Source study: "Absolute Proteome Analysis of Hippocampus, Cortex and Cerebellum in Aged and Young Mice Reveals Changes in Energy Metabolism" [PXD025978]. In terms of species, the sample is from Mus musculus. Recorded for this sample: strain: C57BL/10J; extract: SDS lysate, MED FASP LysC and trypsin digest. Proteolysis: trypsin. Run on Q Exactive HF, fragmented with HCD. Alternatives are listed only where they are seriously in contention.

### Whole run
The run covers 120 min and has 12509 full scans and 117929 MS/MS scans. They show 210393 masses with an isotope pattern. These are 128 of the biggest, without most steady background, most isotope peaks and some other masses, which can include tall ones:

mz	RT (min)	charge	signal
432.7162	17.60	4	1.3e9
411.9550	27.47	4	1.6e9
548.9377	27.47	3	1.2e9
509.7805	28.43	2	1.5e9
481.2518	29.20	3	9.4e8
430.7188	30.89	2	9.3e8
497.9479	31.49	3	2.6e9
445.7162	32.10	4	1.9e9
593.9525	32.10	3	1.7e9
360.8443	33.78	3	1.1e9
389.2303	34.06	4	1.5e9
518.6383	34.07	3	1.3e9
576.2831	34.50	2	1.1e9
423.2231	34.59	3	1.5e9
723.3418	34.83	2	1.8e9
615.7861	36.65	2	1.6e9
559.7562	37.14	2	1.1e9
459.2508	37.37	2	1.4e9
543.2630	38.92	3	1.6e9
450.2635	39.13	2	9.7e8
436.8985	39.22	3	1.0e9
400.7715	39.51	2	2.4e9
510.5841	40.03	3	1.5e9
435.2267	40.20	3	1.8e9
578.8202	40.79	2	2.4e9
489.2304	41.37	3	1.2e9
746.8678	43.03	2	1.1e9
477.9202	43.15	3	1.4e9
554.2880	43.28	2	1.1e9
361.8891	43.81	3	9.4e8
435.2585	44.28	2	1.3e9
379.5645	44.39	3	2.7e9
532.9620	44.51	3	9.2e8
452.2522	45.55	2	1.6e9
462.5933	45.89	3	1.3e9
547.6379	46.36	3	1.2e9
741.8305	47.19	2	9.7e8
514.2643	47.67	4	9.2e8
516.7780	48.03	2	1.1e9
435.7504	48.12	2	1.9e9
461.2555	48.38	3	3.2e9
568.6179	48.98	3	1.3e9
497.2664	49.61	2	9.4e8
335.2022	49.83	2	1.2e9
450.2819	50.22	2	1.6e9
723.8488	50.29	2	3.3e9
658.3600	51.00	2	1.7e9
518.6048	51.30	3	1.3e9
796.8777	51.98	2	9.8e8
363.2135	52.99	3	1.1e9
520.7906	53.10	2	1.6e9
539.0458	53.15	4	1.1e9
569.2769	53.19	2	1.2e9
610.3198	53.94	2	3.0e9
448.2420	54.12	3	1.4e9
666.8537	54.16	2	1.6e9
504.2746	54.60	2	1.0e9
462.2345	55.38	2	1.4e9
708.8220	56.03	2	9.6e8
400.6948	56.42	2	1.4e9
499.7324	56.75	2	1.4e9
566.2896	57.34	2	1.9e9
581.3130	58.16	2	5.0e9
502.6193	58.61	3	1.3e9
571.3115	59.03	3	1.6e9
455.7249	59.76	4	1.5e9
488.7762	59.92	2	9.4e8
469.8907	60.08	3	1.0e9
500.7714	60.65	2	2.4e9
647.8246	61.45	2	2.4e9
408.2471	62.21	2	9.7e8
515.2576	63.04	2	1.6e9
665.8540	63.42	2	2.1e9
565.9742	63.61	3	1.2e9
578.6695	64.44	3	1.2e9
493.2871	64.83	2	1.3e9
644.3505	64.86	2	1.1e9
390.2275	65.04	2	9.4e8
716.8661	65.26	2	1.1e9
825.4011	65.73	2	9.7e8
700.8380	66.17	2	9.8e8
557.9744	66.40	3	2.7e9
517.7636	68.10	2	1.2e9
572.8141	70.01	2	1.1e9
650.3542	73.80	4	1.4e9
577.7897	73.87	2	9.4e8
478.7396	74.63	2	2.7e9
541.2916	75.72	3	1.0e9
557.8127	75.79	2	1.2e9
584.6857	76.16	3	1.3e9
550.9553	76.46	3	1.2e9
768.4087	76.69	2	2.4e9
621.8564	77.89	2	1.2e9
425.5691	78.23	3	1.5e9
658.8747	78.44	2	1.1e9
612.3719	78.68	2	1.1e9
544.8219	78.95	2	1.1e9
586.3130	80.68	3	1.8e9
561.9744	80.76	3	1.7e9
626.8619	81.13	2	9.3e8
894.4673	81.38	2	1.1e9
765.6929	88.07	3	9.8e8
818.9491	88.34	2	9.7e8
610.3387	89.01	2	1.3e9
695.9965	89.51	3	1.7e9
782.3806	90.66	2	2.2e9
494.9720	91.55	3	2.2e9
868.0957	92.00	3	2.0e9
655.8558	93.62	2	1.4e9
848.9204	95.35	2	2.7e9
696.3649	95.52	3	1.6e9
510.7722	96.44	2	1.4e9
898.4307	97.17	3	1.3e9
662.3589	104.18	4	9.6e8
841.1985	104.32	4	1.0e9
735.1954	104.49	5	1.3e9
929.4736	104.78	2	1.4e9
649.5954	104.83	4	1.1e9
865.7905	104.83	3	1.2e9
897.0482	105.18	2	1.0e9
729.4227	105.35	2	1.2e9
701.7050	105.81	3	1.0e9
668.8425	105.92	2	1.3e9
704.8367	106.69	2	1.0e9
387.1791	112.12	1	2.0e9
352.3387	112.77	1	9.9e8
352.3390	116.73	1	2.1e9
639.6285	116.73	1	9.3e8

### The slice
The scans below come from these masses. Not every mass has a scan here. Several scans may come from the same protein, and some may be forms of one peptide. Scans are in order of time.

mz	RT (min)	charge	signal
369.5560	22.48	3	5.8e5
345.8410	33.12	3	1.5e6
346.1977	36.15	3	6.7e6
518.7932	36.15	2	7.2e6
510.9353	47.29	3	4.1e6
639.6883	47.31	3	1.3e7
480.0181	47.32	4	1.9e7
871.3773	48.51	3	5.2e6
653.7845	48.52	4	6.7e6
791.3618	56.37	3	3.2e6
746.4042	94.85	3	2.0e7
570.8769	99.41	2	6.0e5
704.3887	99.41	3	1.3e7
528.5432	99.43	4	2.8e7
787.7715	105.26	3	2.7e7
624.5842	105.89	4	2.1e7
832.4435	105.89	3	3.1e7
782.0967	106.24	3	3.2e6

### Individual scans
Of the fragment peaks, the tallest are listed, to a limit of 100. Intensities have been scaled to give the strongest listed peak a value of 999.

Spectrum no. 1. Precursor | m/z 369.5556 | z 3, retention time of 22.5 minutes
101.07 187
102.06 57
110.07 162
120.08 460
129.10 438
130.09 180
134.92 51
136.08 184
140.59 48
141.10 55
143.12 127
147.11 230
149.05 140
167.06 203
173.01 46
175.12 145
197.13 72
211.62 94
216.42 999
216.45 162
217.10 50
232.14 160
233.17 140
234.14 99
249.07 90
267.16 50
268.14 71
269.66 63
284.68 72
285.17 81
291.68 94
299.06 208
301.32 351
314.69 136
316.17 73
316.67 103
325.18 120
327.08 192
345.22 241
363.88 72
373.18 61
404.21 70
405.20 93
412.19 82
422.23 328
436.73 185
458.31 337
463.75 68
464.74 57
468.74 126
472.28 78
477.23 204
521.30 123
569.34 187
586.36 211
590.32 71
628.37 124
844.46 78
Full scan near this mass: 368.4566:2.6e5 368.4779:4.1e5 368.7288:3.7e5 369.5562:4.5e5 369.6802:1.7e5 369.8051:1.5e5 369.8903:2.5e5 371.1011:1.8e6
Proposed peptide: QRHVQLLGR, 99%
Protein: Cytoplasmic FMR1-interacting protein 2 (Cyfip2, Q5SQX6) (or a close relative)
Identified fragments: {"101.07": "a1", "110.07": "imm H", "175.12": "y1", "211.62": "b3++", "232.14": "y2", "267.16": "b2-H2O", "268.14": "b2-NH3", "285.17": "b2", "316.17": "b5-H2O++", "316.67": "b5-NH3++", "325.18": "b5++", "345.22": "y3", "363.88": "p-NH3+++", "404.21": "b3-H2O", "405.20": "b3-NH3", "422.23": "b3", "458.31": "y4", "521.30": "b4", "569.34": "y5-NH3", "586.36": "y5"}

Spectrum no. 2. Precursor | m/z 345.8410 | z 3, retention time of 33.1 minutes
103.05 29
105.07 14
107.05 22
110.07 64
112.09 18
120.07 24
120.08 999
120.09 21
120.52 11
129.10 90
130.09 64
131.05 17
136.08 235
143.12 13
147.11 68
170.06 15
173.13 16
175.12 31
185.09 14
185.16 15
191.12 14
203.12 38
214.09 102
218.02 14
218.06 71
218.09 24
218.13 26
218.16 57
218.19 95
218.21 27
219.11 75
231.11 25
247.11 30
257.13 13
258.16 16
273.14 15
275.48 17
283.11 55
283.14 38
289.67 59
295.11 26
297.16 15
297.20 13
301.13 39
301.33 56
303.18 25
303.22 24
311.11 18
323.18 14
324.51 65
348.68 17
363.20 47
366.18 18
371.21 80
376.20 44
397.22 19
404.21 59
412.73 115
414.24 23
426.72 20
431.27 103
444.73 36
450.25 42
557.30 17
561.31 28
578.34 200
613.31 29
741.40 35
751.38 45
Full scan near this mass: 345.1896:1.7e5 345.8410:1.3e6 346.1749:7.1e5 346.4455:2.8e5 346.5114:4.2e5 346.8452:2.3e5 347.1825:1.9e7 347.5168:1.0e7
Proposed peptide: FM(ox)YFQRK, 99%
Protein: Cytoplasmic FMR1-interacting protein 2 (Cyfip2, Q5SQX6)
Identified fragments: {"112.09": "imm R-NH3", "120.08": "imm F", "129.10": "y1-H2O", "130.09": "y1-NH3", "136.08": "imm Y", "147.11": "y1", "231.11": "b2-CH4SO", "283.11": "internal-M(ox)Y-CO", "289.67": "y4++", "295.11": "b2", "303.22": "y2", "311.11": "internal-M(ox)Y", "324.51": "p-CH4SO+++", "371.21": "y5++", "412.73": "y6-CH4SO++", "414.24": "y3-NH3", "431.27": "y3", "444.73": "y6++", "561.31": "y4-NH3", "578.34": "y4", "741.40": "y5"}

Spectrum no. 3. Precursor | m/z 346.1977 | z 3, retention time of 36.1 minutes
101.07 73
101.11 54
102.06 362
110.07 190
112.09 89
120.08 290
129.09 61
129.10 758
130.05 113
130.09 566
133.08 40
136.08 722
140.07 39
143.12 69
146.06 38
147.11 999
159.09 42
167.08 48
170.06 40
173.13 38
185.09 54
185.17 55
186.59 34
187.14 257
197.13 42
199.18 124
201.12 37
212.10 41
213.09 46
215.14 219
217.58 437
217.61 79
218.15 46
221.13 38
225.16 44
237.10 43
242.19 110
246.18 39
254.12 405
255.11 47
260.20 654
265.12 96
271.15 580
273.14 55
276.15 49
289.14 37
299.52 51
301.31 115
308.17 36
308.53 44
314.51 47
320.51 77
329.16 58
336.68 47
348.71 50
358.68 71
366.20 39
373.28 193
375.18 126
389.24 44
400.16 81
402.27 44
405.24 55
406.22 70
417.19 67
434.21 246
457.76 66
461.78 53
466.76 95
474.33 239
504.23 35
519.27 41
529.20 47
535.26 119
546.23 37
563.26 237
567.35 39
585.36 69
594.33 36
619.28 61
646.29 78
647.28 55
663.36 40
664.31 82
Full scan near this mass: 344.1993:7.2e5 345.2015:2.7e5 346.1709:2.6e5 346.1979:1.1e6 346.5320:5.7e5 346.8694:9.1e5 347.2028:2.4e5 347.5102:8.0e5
Proposed peptide: NRYETLLK, 99%
Protein: Cytoplasmic FMR1-interacting protein 2 (Cyfip2, Q5SQX6) (or a close relative)
Identified fragments: {"101.11": "imm K", "102.06": "imm E", "112.09": "imm R-NH3", "129.10": "y1-H2O", "130.09": "y1-NH3", "136.08": "imm Y", "147.11": "y1", "187.14": "y3++", "197.13": "internal-TL-H2O", "215.14": "internal-TL", "242.19": "y2-H2O", "254.12": "b2-NH3", "260.20": "y2", "271.15": "b2", "373.28": "y3", "406.22": "a3", "417.19": "b3-NH3", "434.21": "b3", "474.33": "y4", "535.26": "a4", "546.23": "b4-NH3", "563.26": "b4", "585.36": "y5-H2O", "646.29": "b5-H2O", "647.28": "b5-NH3", "664.31": "b5"}

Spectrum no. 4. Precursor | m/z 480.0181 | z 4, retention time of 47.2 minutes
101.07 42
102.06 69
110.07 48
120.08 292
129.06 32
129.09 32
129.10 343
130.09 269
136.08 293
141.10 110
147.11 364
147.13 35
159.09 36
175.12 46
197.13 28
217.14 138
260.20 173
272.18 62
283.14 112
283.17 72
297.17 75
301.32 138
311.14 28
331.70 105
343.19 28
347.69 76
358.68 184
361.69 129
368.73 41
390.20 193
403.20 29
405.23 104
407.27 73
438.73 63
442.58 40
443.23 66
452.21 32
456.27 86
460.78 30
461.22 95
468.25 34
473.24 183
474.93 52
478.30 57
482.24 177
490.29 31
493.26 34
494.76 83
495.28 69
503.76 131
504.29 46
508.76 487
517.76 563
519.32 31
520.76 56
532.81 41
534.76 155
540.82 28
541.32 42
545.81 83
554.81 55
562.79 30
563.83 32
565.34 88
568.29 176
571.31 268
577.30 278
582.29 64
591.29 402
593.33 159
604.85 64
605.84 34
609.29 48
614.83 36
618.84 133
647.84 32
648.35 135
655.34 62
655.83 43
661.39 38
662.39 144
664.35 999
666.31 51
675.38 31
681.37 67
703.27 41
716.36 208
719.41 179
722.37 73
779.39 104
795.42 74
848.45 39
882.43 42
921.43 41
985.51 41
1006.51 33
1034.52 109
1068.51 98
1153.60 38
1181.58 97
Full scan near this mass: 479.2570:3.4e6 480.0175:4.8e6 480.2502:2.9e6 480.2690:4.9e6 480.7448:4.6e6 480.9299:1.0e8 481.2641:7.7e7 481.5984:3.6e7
Proposed peptide: VPRRAVGPSSTQLYMVR, 99%
Protein: Cytoplasmic FMR1-interacting protein 2 (Cyfip2, Q5SQX6) (or a close relative)
Identified fragments: {"101.07": "imm Q", "136.08": "imm Y", "175.12": "y1", "197.13": "b2", "368.73": "b7++", "405.23": "y3", "460.78": "b9++", "495.28": "b10-H2O++", "504.29": "b10++", "545.81": "b11-H2O++", "554.81": "b11++", "568.29": "y4", "582.29": "y10-H2O++", "591.29": "y10++", "618.84": "b12++", "664.35": "y5-NH3", "675.38": "b13++", "681.37": "y5", "1181.58": "y10"}
Probably mixed in: IWRHEGPSAFLK, 3+, precursor 480.93. Ions: y1 147.11, y2 260.20, y3 407.27, b3 456.27, y4 478.30, b4 593.33, y6 662.39, y7 719.41, b5 722.37, b6 779.39, y8 848.45, y9 985.51, b9 1034.52

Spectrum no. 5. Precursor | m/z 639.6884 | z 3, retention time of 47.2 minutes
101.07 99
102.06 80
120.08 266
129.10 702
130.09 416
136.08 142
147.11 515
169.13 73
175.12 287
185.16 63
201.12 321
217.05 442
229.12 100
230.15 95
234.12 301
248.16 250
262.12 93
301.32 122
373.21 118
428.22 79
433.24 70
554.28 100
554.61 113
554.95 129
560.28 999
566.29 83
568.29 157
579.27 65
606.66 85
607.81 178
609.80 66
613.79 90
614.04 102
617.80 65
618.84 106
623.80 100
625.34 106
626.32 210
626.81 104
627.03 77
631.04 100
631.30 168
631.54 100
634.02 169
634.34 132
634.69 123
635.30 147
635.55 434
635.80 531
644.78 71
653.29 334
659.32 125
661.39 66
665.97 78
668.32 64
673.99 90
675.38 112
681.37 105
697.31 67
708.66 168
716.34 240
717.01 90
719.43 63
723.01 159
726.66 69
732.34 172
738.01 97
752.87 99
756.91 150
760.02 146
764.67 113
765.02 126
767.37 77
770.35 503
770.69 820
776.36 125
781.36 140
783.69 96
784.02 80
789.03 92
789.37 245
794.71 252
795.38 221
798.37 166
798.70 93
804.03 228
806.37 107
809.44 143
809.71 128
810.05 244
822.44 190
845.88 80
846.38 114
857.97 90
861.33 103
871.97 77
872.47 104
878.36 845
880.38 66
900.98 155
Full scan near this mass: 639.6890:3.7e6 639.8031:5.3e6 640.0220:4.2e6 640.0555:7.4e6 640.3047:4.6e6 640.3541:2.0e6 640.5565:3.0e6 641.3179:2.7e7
The same neutral mass as scan 4, at another charge and at about the same time. Recurring here: that scan's b12++, b13++, y1, y4 and y5.
Proposed peptide: VPRRAVGPSSTQLYMVR, 90%
Protein: Cytoplasmic FMR1-interacting protein 2 (Cyfip2, Q5SQX6) (or a close relative)
Identified fragments: {"101.07": "imm Q", "136.08": "imm Y", "169.13": "a2", "175.12": "y1", "568.29": "y4", "606.66": "y16+++", "618.84": "b12++", "634.02": "p-NH3+++", "675.38": "b13++", "681.37": "y5", "719.43": "b7-NH3", "756.91": "b14++", "809.44": "y6", "822.44": "b15++", "871.97": "b16++", "872.47": "b16++ isotope", "900.98": "y16-NH3++"}

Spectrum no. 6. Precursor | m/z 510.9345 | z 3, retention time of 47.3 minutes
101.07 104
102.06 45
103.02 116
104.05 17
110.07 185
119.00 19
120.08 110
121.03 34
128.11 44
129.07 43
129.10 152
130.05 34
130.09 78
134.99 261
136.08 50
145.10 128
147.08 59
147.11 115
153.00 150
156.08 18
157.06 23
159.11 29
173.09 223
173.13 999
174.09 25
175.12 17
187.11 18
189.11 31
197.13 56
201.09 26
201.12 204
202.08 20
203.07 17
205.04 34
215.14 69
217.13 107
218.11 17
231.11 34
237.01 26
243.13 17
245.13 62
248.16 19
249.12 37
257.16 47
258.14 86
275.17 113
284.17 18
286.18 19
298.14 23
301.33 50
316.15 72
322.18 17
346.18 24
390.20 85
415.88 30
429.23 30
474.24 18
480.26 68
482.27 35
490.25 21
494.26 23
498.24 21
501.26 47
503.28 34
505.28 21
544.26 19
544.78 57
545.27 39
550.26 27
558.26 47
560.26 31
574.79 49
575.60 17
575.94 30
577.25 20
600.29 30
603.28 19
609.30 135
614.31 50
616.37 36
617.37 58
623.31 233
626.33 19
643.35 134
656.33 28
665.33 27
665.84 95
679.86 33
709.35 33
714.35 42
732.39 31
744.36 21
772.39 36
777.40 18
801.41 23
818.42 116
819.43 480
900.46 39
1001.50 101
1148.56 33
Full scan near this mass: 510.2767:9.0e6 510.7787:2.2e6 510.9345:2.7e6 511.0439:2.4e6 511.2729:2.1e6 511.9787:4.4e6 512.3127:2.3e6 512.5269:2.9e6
Proposed peptide: TAIPFTQEPQRDK, 99%
Protein: Cytoplasmic FMR1-interacting protein 2 (Cyfip2, Q5SQX6)
Identified fragments: {"101.07": "imm Q", "102.06": "imm E", "120.08": "imm F", "129.10": "y1-H2O", "130.09": "y1-NH3", "145.10": "a2", "147.11": "y1", "173.09": "b2", "286.18": "b3", "322.18": "y5++", "346.18": "internal-PFT", "415.88": "y10+++", "501.26": "y8++", "574.79": "y9++", "603.28": "internal-PFTQE", "614.31": "y10-H2O++", "623.31": "y10++", "626.33": "y5-NH3", "643.35": "y5", "679.86": "y11++", "772.39": "y6", "900.46": "y7", "1001.50": "y8", "1148.56": "y9"}

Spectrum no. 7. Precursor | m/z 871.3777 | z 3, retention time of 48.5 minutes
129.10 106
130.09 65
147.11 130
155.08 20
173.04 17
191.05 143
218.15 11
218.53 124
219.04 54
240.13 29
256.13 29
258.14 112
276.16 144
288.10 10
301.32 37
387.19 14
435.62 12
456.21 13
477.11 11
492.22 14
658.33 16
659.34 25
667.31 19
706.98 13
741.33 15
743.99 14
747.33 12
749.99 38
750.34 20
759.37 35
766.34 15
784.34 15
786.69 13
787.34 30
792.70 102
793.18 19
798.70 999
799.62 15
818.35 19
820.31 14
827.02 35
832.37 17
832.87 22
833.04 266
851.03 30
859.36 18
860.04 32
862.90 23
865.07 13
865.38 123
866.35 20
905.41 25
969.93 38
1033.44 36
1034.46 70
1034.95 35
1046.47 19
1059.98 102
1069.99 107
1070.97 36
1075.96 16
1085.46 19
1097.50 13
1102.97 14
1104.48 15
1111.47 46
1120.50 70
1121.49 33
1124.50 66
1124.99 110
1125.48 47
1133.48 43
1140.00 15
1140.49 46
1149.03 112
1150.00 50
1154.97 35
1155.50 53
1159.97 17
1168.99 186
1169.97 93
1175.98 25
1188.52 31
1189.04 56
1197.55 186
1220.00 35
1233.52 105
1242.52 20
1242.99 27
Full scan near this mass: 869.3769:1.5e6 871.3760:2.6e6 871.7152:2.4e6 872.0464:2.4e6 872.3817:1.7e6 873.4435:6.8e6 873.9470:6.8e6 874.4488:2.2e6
Proposed peptide: DCPGTAEEYERATRYNYTSEEK, 99%
Protein: Cytoplasmic FMR1-interacting protein 2 (Cyfip2, Q5SQX6)
Identified fragments: {"129.10": "y1-H2O", "130.09": "y1-NH3", "147.11": "y1", "191.05": "a2", "219.04": "b2", "256.13": "internal-PGT", "258.14": "y2-H2O", "276.16": "y2", "288.10": "a3", "387.19": "y3-H2O", "456.21": "internal-PGTAE", "759.37": "y12++", "766.34": "y19+++", "798.70": "y20+++", "833.04": "y21+++", "865.38": "p-H2O+++", "905.41": "y14++", "969.93": "y15++", "1033.44": "y8", "1034.46": "y16++", "1069.99": "y17++", "1104.48": "b19++", "1120.50": "y18++", "1140.00": "y19-H2O++", "1140.49": "y19-NH3++", "1149.03": "y19++", "1159.97": "b20-H2O++", "1168.99": "b20++", "1188.52": "y20-H2O++", "1189.04": "y20-NH3++", "1197.55": "y20++", "1233.52": "b21++"}

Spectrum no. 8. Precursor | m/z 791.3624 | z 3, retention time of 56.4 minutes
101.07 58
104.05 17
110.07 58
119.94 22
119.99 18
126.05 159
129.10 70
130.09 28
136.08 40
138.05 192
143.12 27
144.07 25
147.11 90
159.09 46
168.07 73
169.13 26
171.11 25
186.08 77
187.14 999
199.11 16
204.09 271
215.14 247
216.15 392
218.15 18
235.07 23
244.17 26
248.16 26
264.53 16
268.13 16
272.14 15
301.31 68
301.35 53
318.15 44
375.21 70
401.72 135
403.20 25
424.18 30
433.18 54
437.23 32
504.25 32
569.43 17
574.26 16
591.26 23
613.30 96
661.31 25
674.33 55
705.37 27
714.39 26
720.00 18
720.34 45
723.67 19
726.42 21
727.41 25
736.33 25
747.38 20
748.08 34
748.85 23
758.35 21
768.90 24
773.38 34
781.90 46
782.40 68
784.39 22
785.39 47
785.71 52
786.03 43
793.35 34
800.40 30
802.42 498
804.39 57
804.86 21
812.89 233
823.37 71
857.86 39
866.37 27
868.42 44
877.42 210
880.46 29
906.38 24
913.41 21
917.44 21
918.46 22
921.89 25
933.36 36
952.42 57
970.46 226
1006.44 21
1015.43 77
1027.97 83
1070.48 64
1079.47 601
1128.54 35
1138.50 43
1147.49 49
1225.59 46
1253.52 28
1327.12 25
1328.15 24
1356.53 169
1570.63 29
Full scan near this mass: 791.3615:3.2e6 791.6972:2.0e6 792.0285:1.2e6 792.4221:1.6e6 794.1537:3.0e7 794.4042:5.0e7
Proposed peptide: TICDWEGGREPPNDPCLRGEK, 99%
Protein: Cytoplasmic FMR1-interacting protein 2 (Cyfip2, Q5SQX6)
Identified fragments: {"129.10": "y1-H2O", "130.09": "y1-NH3", "147.11": "y1", "159.09": "imm W", "187.14": "a2", "215.14": "b2", "318.15": "b3", "401.72": "y7++", "424.18": "internal-PPND", "433.18": "b4", "613.30": "y11++", "705.37": "y6", "784.39": "y14++", "785.39": "y7-NH3", "802.42": "y7", "804.39": "y15-NH3++", "812.89": "y15++", "868.42": "y16-H2O++", "877.42": "y16++", "917.44": "y8", "918.46": "y8 isotope", "970.46": "y17++", "1027.97": "y18++", "1070.48": "y19-H2O++", "1079.47": "y19++", "1128.54": "y10", "1147.49": "b10", "1225.59": "y11", "1570.63": "b14"}

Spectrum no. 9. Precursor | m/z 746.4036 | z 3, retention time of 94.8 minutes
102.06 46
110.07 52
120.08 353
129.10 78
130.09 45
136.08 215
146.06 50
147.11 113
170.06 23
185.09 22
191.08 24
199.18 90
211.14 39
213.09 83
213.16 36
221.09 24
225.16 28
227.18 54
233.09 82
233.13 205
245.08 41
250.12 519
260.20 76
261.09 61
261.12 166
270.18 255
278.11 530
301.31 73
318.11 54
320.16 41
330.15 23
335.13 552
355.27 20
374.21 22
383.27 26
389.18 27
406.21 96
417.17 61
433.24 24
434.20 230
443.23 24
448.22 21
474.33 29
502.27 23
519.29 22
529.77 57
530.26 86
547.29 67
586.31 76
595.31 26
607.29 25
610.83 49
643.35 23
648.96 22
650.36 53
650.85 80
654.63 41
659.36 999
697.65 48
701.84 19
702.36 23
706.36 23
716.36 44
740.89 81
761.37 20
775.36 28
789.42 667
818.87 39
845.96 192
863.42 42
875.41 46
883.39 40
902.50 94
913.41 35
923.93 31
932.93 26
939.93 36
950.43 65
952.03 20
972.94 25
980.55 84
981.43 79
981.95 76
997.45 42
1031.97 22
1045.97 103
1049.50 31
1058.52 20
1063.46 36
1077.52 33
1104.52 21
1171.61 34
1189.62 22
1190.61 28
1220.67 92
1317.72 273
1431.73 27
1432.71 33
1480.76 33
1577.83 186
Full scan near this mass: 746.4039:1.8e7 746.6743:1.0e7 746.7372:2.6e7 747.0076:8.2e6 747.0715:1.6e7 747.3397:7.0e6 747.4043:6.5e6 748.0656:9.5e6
Against scan 3, the neutral mass is about 1200.62 Da heavier. The peaks in common include that scan's y1, y2 and y4.
Proposed peptide: NYGVIIPYPPSNRYETLLK, 99%
Protein: Cytoplasmic FMR1-interacting protein 2 (Cyfip2, Q5SQX6)
Identified fragments: {"102.06": "imm E", "129.10": "y1-H2O", "130.09": "y1-NH3", "136.08": "imm Y", "147.11": "y1", "185.09": "internal-PS", "199.18": "internal-II-CO", "211.14": "internal-IP", "213.16": "internal-VI", "221.09": "internal-YG", "227.18": "internal-II", "233.13": "internal-PY-CO", "250.12": "a2", "260.20": "y2", "261.09": "b2-NH3", "261.12": "internal-PY", "270.18": "internal-GVI", "278.11": "b2", "318.11": "b3-NH3", "320.16": "internal-YGV", "335.13": "b3", "355.27": "y3-H2O", "374.21": "internal-IPY", "383.27": "internal-GVII", "406.21": "a4", "417.17": "b4-NH3", "433.24": "internal-YGVI", "434.20": "b4", "474.33": "y4", "519.29": "a5", "530.26": "b5-NH3", "547.29": "b5", "610.83": "y10++", "643.35": "b6-NH3", "650.36": "y11-H2O++", "650.85": "y11-NH3++", "659.36": "y11++", "740.89": "y12++", "789.42": "y13++", "845.96": "y14++", "902.50": "y15++", "952.03": "y16++", "980.55": "y17++", "1220.67": "y10", "1317.72": "y11", "1577.83": "y13"}

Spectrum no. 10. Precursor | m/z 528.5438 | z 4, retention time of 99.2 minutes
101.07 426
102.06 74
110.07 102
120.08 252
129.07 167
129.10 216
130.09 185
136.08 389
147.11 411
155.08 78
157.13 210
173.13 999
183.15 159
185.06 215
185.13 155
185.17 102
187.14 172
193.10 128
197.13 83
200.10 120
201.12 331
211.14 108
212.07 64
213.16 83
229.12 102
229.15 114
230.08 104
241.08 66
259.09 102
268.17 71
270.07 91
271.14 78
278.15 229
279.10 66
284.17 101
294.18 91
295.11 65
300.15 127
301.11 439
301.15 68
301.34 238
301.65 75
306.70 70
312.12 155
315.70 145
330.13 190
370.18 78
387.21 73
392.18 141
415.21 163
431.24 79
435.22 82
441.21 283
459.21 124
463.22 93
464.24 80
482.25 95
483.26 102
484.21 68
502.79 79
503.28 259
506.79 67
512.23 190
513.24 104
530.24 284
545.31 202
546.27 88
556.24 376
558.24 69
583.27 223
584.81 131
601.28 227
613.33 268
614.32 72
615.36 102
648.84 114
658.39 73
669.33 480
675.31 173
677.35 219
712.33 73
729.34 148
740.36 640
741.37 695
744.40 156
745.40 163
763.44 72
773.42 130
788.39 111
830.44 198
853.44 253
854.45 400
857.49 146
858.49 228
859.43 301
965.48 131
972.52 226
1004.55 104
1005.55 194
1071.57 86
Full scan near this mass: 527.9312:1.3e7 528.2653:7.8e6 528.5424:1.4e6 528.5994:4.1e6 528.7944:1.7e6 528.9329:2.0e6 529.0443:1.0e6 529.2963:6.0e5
Proposed peptide: TLRSSLDGPIVLAIEDFHK, 99%
Protein: Cytoplasmic FMR1-interacting protein 2 (Cyfip2, Q5SQX6)
Identified fragments: {"102.06": "imm E", "110.07": "imm H", "120.08": "imm F", "129.10": "y1-H2O", "130.09": "y1-NH3", "147.11": "y1", "187.14": "a2", "197.13": "b2-H2O", "284.17": "y2", "387.21": "b7++", "431.24": "y3", "464.24": "b9++", "503.28": "y18++++", "545.31": "b5", "546.27": "y4", "658.39": "b6", "675.31": "y5", "773.42": "b7", "788.39": "y6", "830.44": "b8", "859.43": "y7", "972.52": "y8", "1005.55": "y18++", "1071.57": "y9"}
Probably mixed in: TVEEAAQLALDYMK, 3+, precursor 527.93. Ions: b2 201.12, y2 278.15, b4 459.21, b5 530.24, y4 556.24, b6 601.28, y5 669.33, b7 729.34, y6 740.36, y7 853.44

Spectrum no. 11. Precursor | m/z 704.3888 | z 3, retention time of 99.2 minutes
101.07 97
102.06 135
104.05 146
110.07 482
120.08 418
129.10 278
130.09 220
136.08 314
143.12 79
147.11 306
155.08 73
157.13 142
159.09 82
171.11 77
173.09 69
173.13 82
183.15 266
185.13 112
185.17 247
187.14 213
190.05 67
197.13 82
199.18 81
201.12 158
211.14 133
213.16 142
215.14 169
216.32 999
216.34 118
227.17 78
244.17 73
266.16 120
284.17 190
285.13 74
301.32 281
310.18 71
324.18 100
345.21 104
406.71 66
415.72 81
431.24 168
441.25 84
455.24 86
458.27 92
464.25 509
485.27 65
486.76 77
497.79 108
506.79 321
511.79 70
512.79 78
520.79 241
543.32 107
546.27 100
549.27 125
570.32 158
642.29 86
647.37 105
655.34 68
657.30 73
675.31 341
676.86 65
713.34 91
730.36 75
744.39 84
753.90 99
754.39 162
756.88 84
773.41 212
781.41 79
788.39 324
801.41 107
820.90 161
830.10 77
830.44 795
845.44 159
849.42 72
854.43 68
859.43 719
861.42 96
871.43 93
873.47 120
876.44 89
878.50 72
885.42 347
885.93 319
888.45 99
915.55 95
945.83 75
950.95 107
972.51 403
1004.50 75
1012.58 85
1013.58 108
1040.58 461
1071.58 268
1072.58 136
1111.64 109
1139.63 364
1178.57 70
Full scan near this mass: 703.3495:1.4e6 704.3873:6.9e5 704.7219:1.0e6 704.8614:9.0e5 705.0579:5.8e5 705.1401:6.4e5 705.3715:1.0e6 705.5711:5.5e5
Same neutral mass as scan 10, at another charge and at about the same time. Recurring here: that scan's y2, y3, y4, y5, y6, y7, y8 and y9.
Proposed peptide: TLRSSLDGPIVLAIEDFHK, 99%
Protein: Cytoplasmic FMR1-interacting protein 2 (Cyfip2, Q5SQX6)
Identified fragments: {"102.06": "imm E", "110.07": "imm H", "120.08": "imm F", "129.10": "y1-H2O", "130.09": "y1-NH3", "147.11": "y1", "155.08": "internal-GP", "157.13": "internal-LA-CO", "173.13": "internal-SL-CO", "183.15": "internal-PI-CO", "185.13": "internal-LA", "185.17": "internal-IV-CO", "187.14": "a2", "197.13": "b2-H2O", "201.12": "internal-SL", "211.14": "internal-PI", "213.16": "internal-IV", "215.14": "b2", "266.16": "y2-H2O", "284.17": "y2", "285.13": "internal-FH", "406.71": "b8-H2O++", "415.72": "b8++", "431.24": "y3", "441.25": "b4-NH3", "455.24": "b9-H2O++", "458.27": "b4", "464.25": "b9++", "486.76": "y8++", "511.79": "b10-H2O++", "520.79": "b10++", "546.27": "y4", "570.32": "b11++", "657.30": "y5-H2O", "675.31": "y5", "773.41": "b7", "788.39": "y6", "830.44": "b8", "859.43": "y7", "972.51": "y8", "1012.58": "a10", "1013.58": "a10 isotope", "1040.58": "b10", "1071.58": "y9", "1111.64": "a11", "1139.63": "b11"}

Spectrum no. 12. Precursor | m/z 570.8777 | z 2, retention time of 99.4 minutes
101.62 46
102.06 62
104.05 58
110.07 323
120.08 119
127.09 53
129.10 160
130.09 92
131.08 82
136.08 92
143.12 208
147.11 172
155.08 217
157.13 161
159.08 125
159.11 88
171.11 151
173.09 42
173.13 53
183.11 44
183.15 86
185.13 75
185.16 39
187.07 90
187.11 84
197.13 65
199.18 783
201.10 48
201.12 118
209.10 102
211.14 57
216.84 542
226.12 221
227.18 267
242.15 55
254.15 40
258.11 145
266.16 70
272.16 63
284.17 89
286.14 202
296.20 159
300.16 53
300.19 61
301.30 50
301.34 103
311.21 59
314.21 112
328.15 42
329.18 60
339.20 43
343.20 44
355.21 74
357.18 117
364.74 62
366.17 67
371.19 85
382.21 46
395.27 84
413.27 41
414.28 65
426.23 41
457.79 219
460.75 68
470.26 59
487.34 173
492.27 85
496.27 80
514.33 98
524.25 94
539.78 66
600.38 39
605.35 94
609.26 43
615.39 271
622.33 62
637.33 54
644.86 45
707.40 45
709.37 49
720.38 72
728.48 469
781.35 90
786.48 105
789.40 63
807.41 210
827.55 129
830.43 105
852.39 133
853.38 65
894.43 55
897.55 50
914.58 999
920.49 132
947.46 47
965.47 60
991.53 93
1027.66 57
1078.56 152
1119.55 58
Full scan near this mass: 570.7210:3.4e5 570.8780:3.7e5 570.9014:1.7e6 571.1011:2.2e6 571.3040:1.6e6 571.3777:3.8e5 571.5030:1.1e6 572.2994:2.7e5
Proposed peptide: LISVLQAIRK, 99%
Protein: Cytoplasmic FMR1-interacting protein 2 (Cyfip2, Q5SQX6)
Identified fragments: {"129.10": "y1-H2O", "130.09": "y1-NH3", "147.11": "y1", "199.18": "a2", "227.18": "b2", "296.20": "b3-H2O", "300.19": "internal-ISV", "314.21": "b3", "364.74": "y6++", "395.27": "b4-H2O", "413.27": "b4", "414.28": "y7++", "457.79": "y8++", "487.34": "y4", "514.33": "y9++", "615.39": "y5", "728.48": "y6", "827.55": "y7", "897.55": "y8-NH3", "914.58": "y8", "1027.66": "y9"}

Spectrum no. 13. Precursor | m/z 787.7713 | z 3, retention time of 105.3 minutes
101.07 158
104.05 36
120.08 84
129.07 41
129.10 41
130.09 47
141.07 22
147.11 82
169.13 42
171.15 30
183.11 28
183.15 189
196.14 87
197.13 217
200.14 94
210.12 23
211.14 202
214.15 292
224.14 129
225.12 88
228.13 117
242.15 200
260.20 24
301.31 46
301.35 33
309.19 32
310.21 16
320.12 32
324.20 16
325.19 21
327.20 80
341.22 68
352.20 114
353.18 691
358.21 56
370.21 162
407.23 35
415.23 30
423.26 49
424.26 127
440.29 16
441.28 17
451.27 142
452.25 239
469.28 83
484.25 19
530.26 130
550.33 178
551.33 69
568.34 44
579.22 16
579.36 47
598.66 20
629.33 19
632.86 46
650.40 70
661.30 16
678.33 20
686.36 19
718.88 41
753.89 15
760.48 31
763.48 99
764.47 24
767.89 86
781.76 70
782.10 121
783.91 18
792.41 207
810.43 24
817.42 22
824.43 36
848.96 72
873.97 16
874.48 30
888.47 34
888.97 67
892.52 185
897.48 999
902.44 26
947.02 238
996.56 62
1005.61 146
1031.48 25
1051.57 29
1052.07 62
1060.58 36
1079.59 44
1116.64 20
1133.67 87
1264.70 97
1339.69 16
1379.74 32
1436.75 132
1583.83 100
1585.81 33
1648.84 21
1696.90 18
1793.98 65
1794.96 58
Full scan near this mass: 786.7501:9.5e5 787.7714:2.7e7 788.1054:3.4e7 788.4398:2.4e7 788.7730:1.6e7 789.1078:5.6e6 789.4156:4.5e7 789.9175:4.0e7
Proposed peptide: QLQVVPLFGDMQIELARYIK, 99%
Protein: Cytoplasmic FMR1-interacting protein 2 (Cyfip2, Q5SQX6) (or a close relative)
Identified fragments: {"101.07": "a1", "104.05": "imm M", "120.08": "imm F", "129.10": "y1-H2O", "130.09": "y1-NH3", "147.11": "y1", "169.13": "internal-VP-CO", "183.15": "internal-PL-CO", "197.13": "internal-VP", "200.14": "internal-QV-CO", "211.14": "internal-PL", "214.15": "a2", "224.14": "b2-H2O", "225.12": "b2-NH3", "228.13": "internal-QV", "242.15": "b2", "260.20": "y2", "310.21": "internal-VPL", "320.12": "internal-FGD", "327.20": "internal-QVV", "341.22": "internal-LQV", "352.20": "b3-H2O", "353.18": "b3-NH3", "358.21": "internal-PLF", "370.21": "b3", "415.23": "internal-PLFG", "423.26": "y3", "424.26": "internal-QVVP", "440.29": "internal-LQVV", "441.28": "a4", "451.27": "b4-H2O", "452.25": "b4-NH3", "469.28": "b4", "530.26": "internal-PLFGD", "550.33": "b5-H2O", "568.34": "b5", "579.36": "y4", "632.86": "y10++", "650.40": "y5", "718.88": "y12++", "763.48": "y6", "781.76": "p-H2O+++", "782.10": "p-NH3+++", "783.91": "y13-NH3++", "792.41": "y13++", "848.96": "y14++", "888.97": "y15-NH3++", "892.52": "y7", "897.48": "y15++", "947.02": "y16++", "996.56": "y17++", "1005.61": "y8", "1051.57": "b18++", "1052.07": "y18-NH3++", "1060.58": "y18++", "1079.59": "b10-H2O", "1116.64": "y9-NH3", "1133.67": "y9", "1264.70": "y10", "1379.74": "y11", "1436.75": "y12", "1583.83": "y13", "1696.90": "y14"}

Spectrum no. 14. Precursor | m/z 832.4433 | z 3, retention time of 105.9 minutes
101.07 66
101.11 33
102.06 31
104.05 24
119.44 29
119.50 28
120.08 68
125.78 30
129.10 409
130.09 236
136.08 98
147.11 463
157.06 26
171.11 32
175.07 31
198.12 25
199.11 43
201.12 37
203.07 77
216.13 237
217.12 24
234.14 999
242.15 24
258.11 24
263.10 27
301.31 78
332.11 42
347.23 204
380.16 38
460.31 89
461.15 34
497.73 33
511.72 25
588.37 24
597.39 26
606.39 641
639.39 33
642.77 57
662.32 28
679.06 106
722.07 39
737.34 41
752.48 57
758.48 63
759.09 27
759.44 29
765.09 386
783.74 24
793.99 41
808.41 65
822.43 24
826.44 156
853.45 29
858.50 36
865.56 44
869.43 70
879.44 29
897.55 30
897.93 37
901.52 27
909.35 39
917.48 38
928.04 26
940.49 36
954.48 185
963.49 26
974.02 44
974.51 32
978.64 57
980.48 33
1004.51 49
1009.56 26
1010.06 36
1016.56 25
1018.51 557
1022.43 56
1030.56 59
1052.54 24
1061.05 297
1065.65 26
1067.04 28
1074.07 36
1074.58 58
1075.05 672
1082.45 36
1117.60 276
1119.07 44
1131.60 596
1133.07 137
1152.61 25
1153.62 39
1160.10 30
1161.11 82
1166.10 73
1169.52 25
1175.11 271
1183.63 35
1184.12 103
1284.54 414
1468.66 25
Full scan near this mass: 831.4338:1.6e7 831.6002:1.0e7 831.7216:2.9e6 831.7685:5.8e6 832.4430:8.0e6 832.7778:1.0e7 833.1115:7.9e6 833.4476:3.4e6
Proposed peptide: SDEEYRELFDLALRGLQLLSK, 99%
Protein: Cytoplasmic FMR1-interacting protein 2 (Cyfip2, Q5SQX6)
Identified fragments: {"101.07": "imm Q", "101.11": "imm K", "102.06": "imm E", "120.08": "imm F", "129.10": "y1-H2O", "130.09": "y1-NH3", "136.08": "imm Y", "147.11": "y1", "171.11": "internal-GL", "175.07": "a2", "201.12": "internal-LS", "203.07": "b2", "216.13": "y2-H2O", "217.12": "y2-NH3", "234.14": "y2", "242.15": "internal-LQ", "263.10": "internal-FD", "332.11": "b3", "347.23": "y3", "460.31": "y4", "461.15": "b4", "511.72": "b8++", "588.37": "y5", "597.39": "y11-H2O++", "606.39": "y11++", "642.77": "b10++", "722.07": "y18+++", "758.48": "y7", "765.09": "y19+++", "793.99": "y14++", "826.44": "p-H2O+++", "858.50": "y15++", "869.43": "b14++", "897.55": "y8-NH3", "897.93": "b15++", "909.35": "b7", "928.04": "y16-NH3++", "954.48": "b16++", "1009.56": "y17-NH3++", "1010.06": "y17-NH3++ isotope", "1018.51": "b17++", "1022.43": "b8", "1075.05": "b18++", "1131.60": "b19++", "1166.10": "b20-H2O++", "1169.52": "b9", "1175.11": "b20++", "1284.54": "b10", "1468.66": "b12"}

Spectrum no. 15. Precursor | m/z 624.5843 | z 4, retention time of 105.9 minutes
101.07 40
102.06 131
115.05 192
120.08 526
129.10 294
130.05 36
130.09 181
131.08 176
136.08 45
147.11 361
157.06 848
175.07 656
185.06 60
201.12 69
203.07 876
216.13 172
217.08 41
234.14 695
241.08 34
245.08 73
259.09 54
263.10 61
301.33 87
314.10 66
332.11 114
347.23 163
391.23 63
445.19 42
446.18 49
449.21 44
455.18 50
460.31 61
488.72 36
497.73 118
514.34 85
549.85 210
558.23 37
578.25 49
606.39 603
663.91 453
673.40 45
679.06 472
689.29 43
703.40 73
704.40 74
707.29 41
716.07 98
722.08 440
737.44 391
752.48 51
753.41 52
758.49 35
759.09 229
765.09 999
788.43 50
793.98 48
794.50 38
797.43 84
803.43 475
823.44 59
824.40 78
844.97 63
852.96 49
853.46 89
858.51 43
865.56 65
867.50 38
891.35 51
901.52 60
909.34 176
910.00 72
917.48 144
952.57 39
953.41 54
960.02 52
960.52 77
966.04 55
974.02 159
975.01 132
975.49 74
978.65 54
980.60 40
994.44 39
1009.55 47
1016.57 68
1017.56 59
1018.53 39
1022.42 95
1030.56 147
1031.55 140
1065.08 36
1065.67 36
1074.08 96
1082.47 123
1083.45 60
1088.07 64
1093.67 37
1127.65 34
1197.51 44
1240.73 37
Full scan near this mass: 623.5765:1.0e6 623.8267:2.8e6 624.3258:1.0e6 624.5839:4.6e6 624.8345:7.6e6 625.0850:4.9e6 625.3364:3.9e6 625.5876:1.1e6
The same neutral mass as scan 14, at another charge and at about the same time. Shared peaks include scan 14's y2, y3, y4, y11++, y14++, y15++, y18+++ and y19+++.
Proposed peptide: SDEEYRELFDLALRGLQLLSK, 99%
Protein: Cytoplasmic FMR1-interacting protein 2 (Cyfip2, Q5SQX6)
Identified fragments: {"101.07": "imm Q", "102.06": "imm E", "120.08": "imm F", "129.10": "y1-H2O", "130.09": "y1-NH3", "136.08": "imm Y", "147.11": "y1", "175.07": "a2", "185.06": "b2-H2O", "201.12": "internal-LS", "203.07": "b2", "216.13": "y2-H2O", "217.08": "internal-DE-CO", "234.14": "y2", "241.08": "internal-EE-H2O", "245.08": "internal-DE", "259.09": "internal-EE", "263.10": "internal-FD", "314.10": "b3-H2O", "332.11": "b3", "347.23": "y3", "449.21": "internal-EYR", "455.18": "b7++", "460.31": "y4", "514.34": "y9++", "549.85": "y10++", "606.39": "y11++", "663.91": "y12++", "679.06": "y17+++", "722.08": "y18+++", "737.44": "y13++", "765.09": "y19+++", "793.98": "y14++", "803.43": "y20+++", "858.51": "y15++", "891.35": "b7-H2O"}

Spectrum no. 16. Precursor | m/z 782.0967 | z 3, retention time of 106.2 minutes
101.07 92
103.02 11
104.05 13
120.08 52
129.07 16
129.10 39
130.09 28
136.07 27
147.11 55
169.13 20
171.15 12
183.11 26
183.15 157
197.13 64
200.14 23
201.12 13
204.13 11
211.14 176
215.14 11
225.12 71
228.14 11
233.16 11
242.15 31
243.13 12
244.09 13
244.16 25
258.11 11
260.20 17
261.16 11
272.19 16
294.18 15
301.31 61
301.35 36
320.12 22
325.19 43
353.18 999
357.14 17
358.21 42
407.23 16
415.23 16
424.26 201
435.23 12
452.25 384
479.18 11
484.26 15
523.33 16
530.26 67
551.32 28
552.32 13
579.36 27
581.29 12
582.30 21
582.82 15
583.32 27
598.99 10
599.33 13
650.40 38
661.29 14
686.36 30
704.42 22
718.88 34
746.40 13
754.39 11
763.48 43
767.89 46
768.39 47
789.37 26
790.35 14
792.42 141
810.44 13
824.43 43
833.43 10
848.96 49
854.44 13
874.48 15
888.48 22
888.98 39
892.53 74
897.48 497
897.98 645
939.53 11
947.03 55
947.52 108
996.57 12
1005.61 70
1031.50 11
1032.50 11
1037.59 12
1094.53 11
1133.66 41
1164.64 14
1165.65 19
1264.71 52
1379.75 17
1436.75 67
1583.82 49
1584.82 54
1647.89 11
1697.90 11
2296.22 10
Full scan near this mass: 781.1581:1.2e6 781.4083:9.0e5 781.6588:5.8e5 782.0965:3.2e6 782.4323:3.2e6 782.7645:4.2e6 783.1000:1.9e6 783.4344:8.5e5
Relative to scan 13, this peptide measures about 17.02 Da lighter. Recurring here: scan 13's y12, y12++, y13, y13++, y14++, y15++, y16++ and y17++. Moved by the same mass: scan 13's b2 to 225.12, b3 to 353.18, b4 to 452.25, b5 to 551.32.
Proposed peptide: (pyro)-QLQVVPLFGDMQIELARYIK, 99%
Protein: Cytoplasmic FMR1-interacting protein 2 (Cyfip2, Q5SQX6) (or a close relative)
Identified fragments: {"101.07": "imm Q", "104.05": "imm M", "120.08": "imm F", "129.10": "y1-H2O", "130.09": "y1-NH3", "136.07": "imm Y", "147.11": "y1", "183.15": "internal-PL-CO", "197.13": "a2", "200.14": "internal-QV-CO", "211.14": "internal-PL", "215.14": "internal-IE-CO", "225.12": "b2", "228.14": "internal-QV", "233.16": "internal-LF-CO", "242.15": "internal-LQ", "243.13": "internal-IE", "260.20": "y2", "261.16": "internal-LF", "320.12": "internal-FGD", "325.19": "a3", "353.18": "b3", "358.21": "internal-PLF", "415.23": "internal-PLFG", "424.26": "a4", "435.23": "b4-NH3", "452.25": "b4", "523.33": "a5", "530.26": "internal-PLFGD", "551.32": "b5", "579.36": "y4", "650.40": "y5", "718.88": "y12++", "763.48": "y6", "792.42": "y13++", "848.96": "y14++", "888.48": "y15-H2O++", "888.98": "y15-NH3++", "892.53": "y7", "897.48": "y15++", "897.98": "y15++ isotope", "947.03": "y16++", "996.57": "y17++", "1005.61": "y8", "1133.66": "y9", "1264.71": "y10", "1379.75": "y11", "1436.75": "y12", "1583.82": "y13", "1584.82": "y13 isotope"}

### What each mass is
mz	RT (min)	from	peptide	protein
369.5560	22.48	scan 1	QRHVQLLGR	Cyfip2 (or a close relative)
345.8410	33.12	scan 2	FM(ox)YFQRK	Cyfip2
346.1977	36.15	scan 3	NRYETLLK	Cyfip2 (or a close relative)
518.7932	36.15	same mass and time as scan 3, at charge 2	NRYETLLK	Cyfip2 (or a close relative)
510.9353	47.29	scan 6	TAIPFTQEPQRDK	Cyfip2
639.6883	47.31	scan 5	VPRRAVGPSSTQLYMVR	Cyfip2 (or a close relative)
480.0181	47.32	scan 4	VPRRAVGPSSTQLYMVR	Cyfip2 (or a close relative)
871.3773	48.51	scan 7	DCPGTAEEYERATRYNYTSEEK	Cyfip2
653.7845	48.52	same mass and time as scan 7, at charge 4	DCPGTAEEYERATRYNYTSEEK	Cyfip2
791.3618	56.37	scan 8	TICDWEGGREPPNDPCLRGEK	Cyfip2
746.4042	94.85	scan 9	NYGVIIPYPPSNRYETLLK	Cyfip2
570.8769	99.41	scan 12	LISVLQAIRK	Cyfip2
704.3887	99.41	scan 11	TLRSSLDGPIVLAIEDFHK	Cyfip2
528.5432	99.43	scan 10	TLRSSLDGPIVLAIEDFHK	Cyfip2
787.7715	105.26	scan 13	QLQVVPLFGDMQIELARYIK	Cyfip2 (or a close relative)
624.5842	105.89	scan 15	SDEEYRELFDLALRGLQLLSK	Cyfip2
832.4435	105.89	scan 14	SDEEYRELFDLALRGLQLLSK	Cyfip2
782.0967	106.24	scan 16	(pyro)-QLQVVPLFGDMQIELARYIK	Cyfip2 (or a close relative)

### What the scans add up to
- Scans 1, 2, 3, 4, 5, 6, 7, 8, 9, 10, 11, 12, 13, 14, 15 and 16: 12 peptides of Cytoplasmic FMR1-interacting protein 2 (Cyfip2, Q5SQX6). These scans cover residues 125-131, 301-320, 382-402, 426-447, 506-536, 546-562, 578-596, 732-759 and 866-878 of its 1253 residues. 4 of the peptides could also come from a close relative.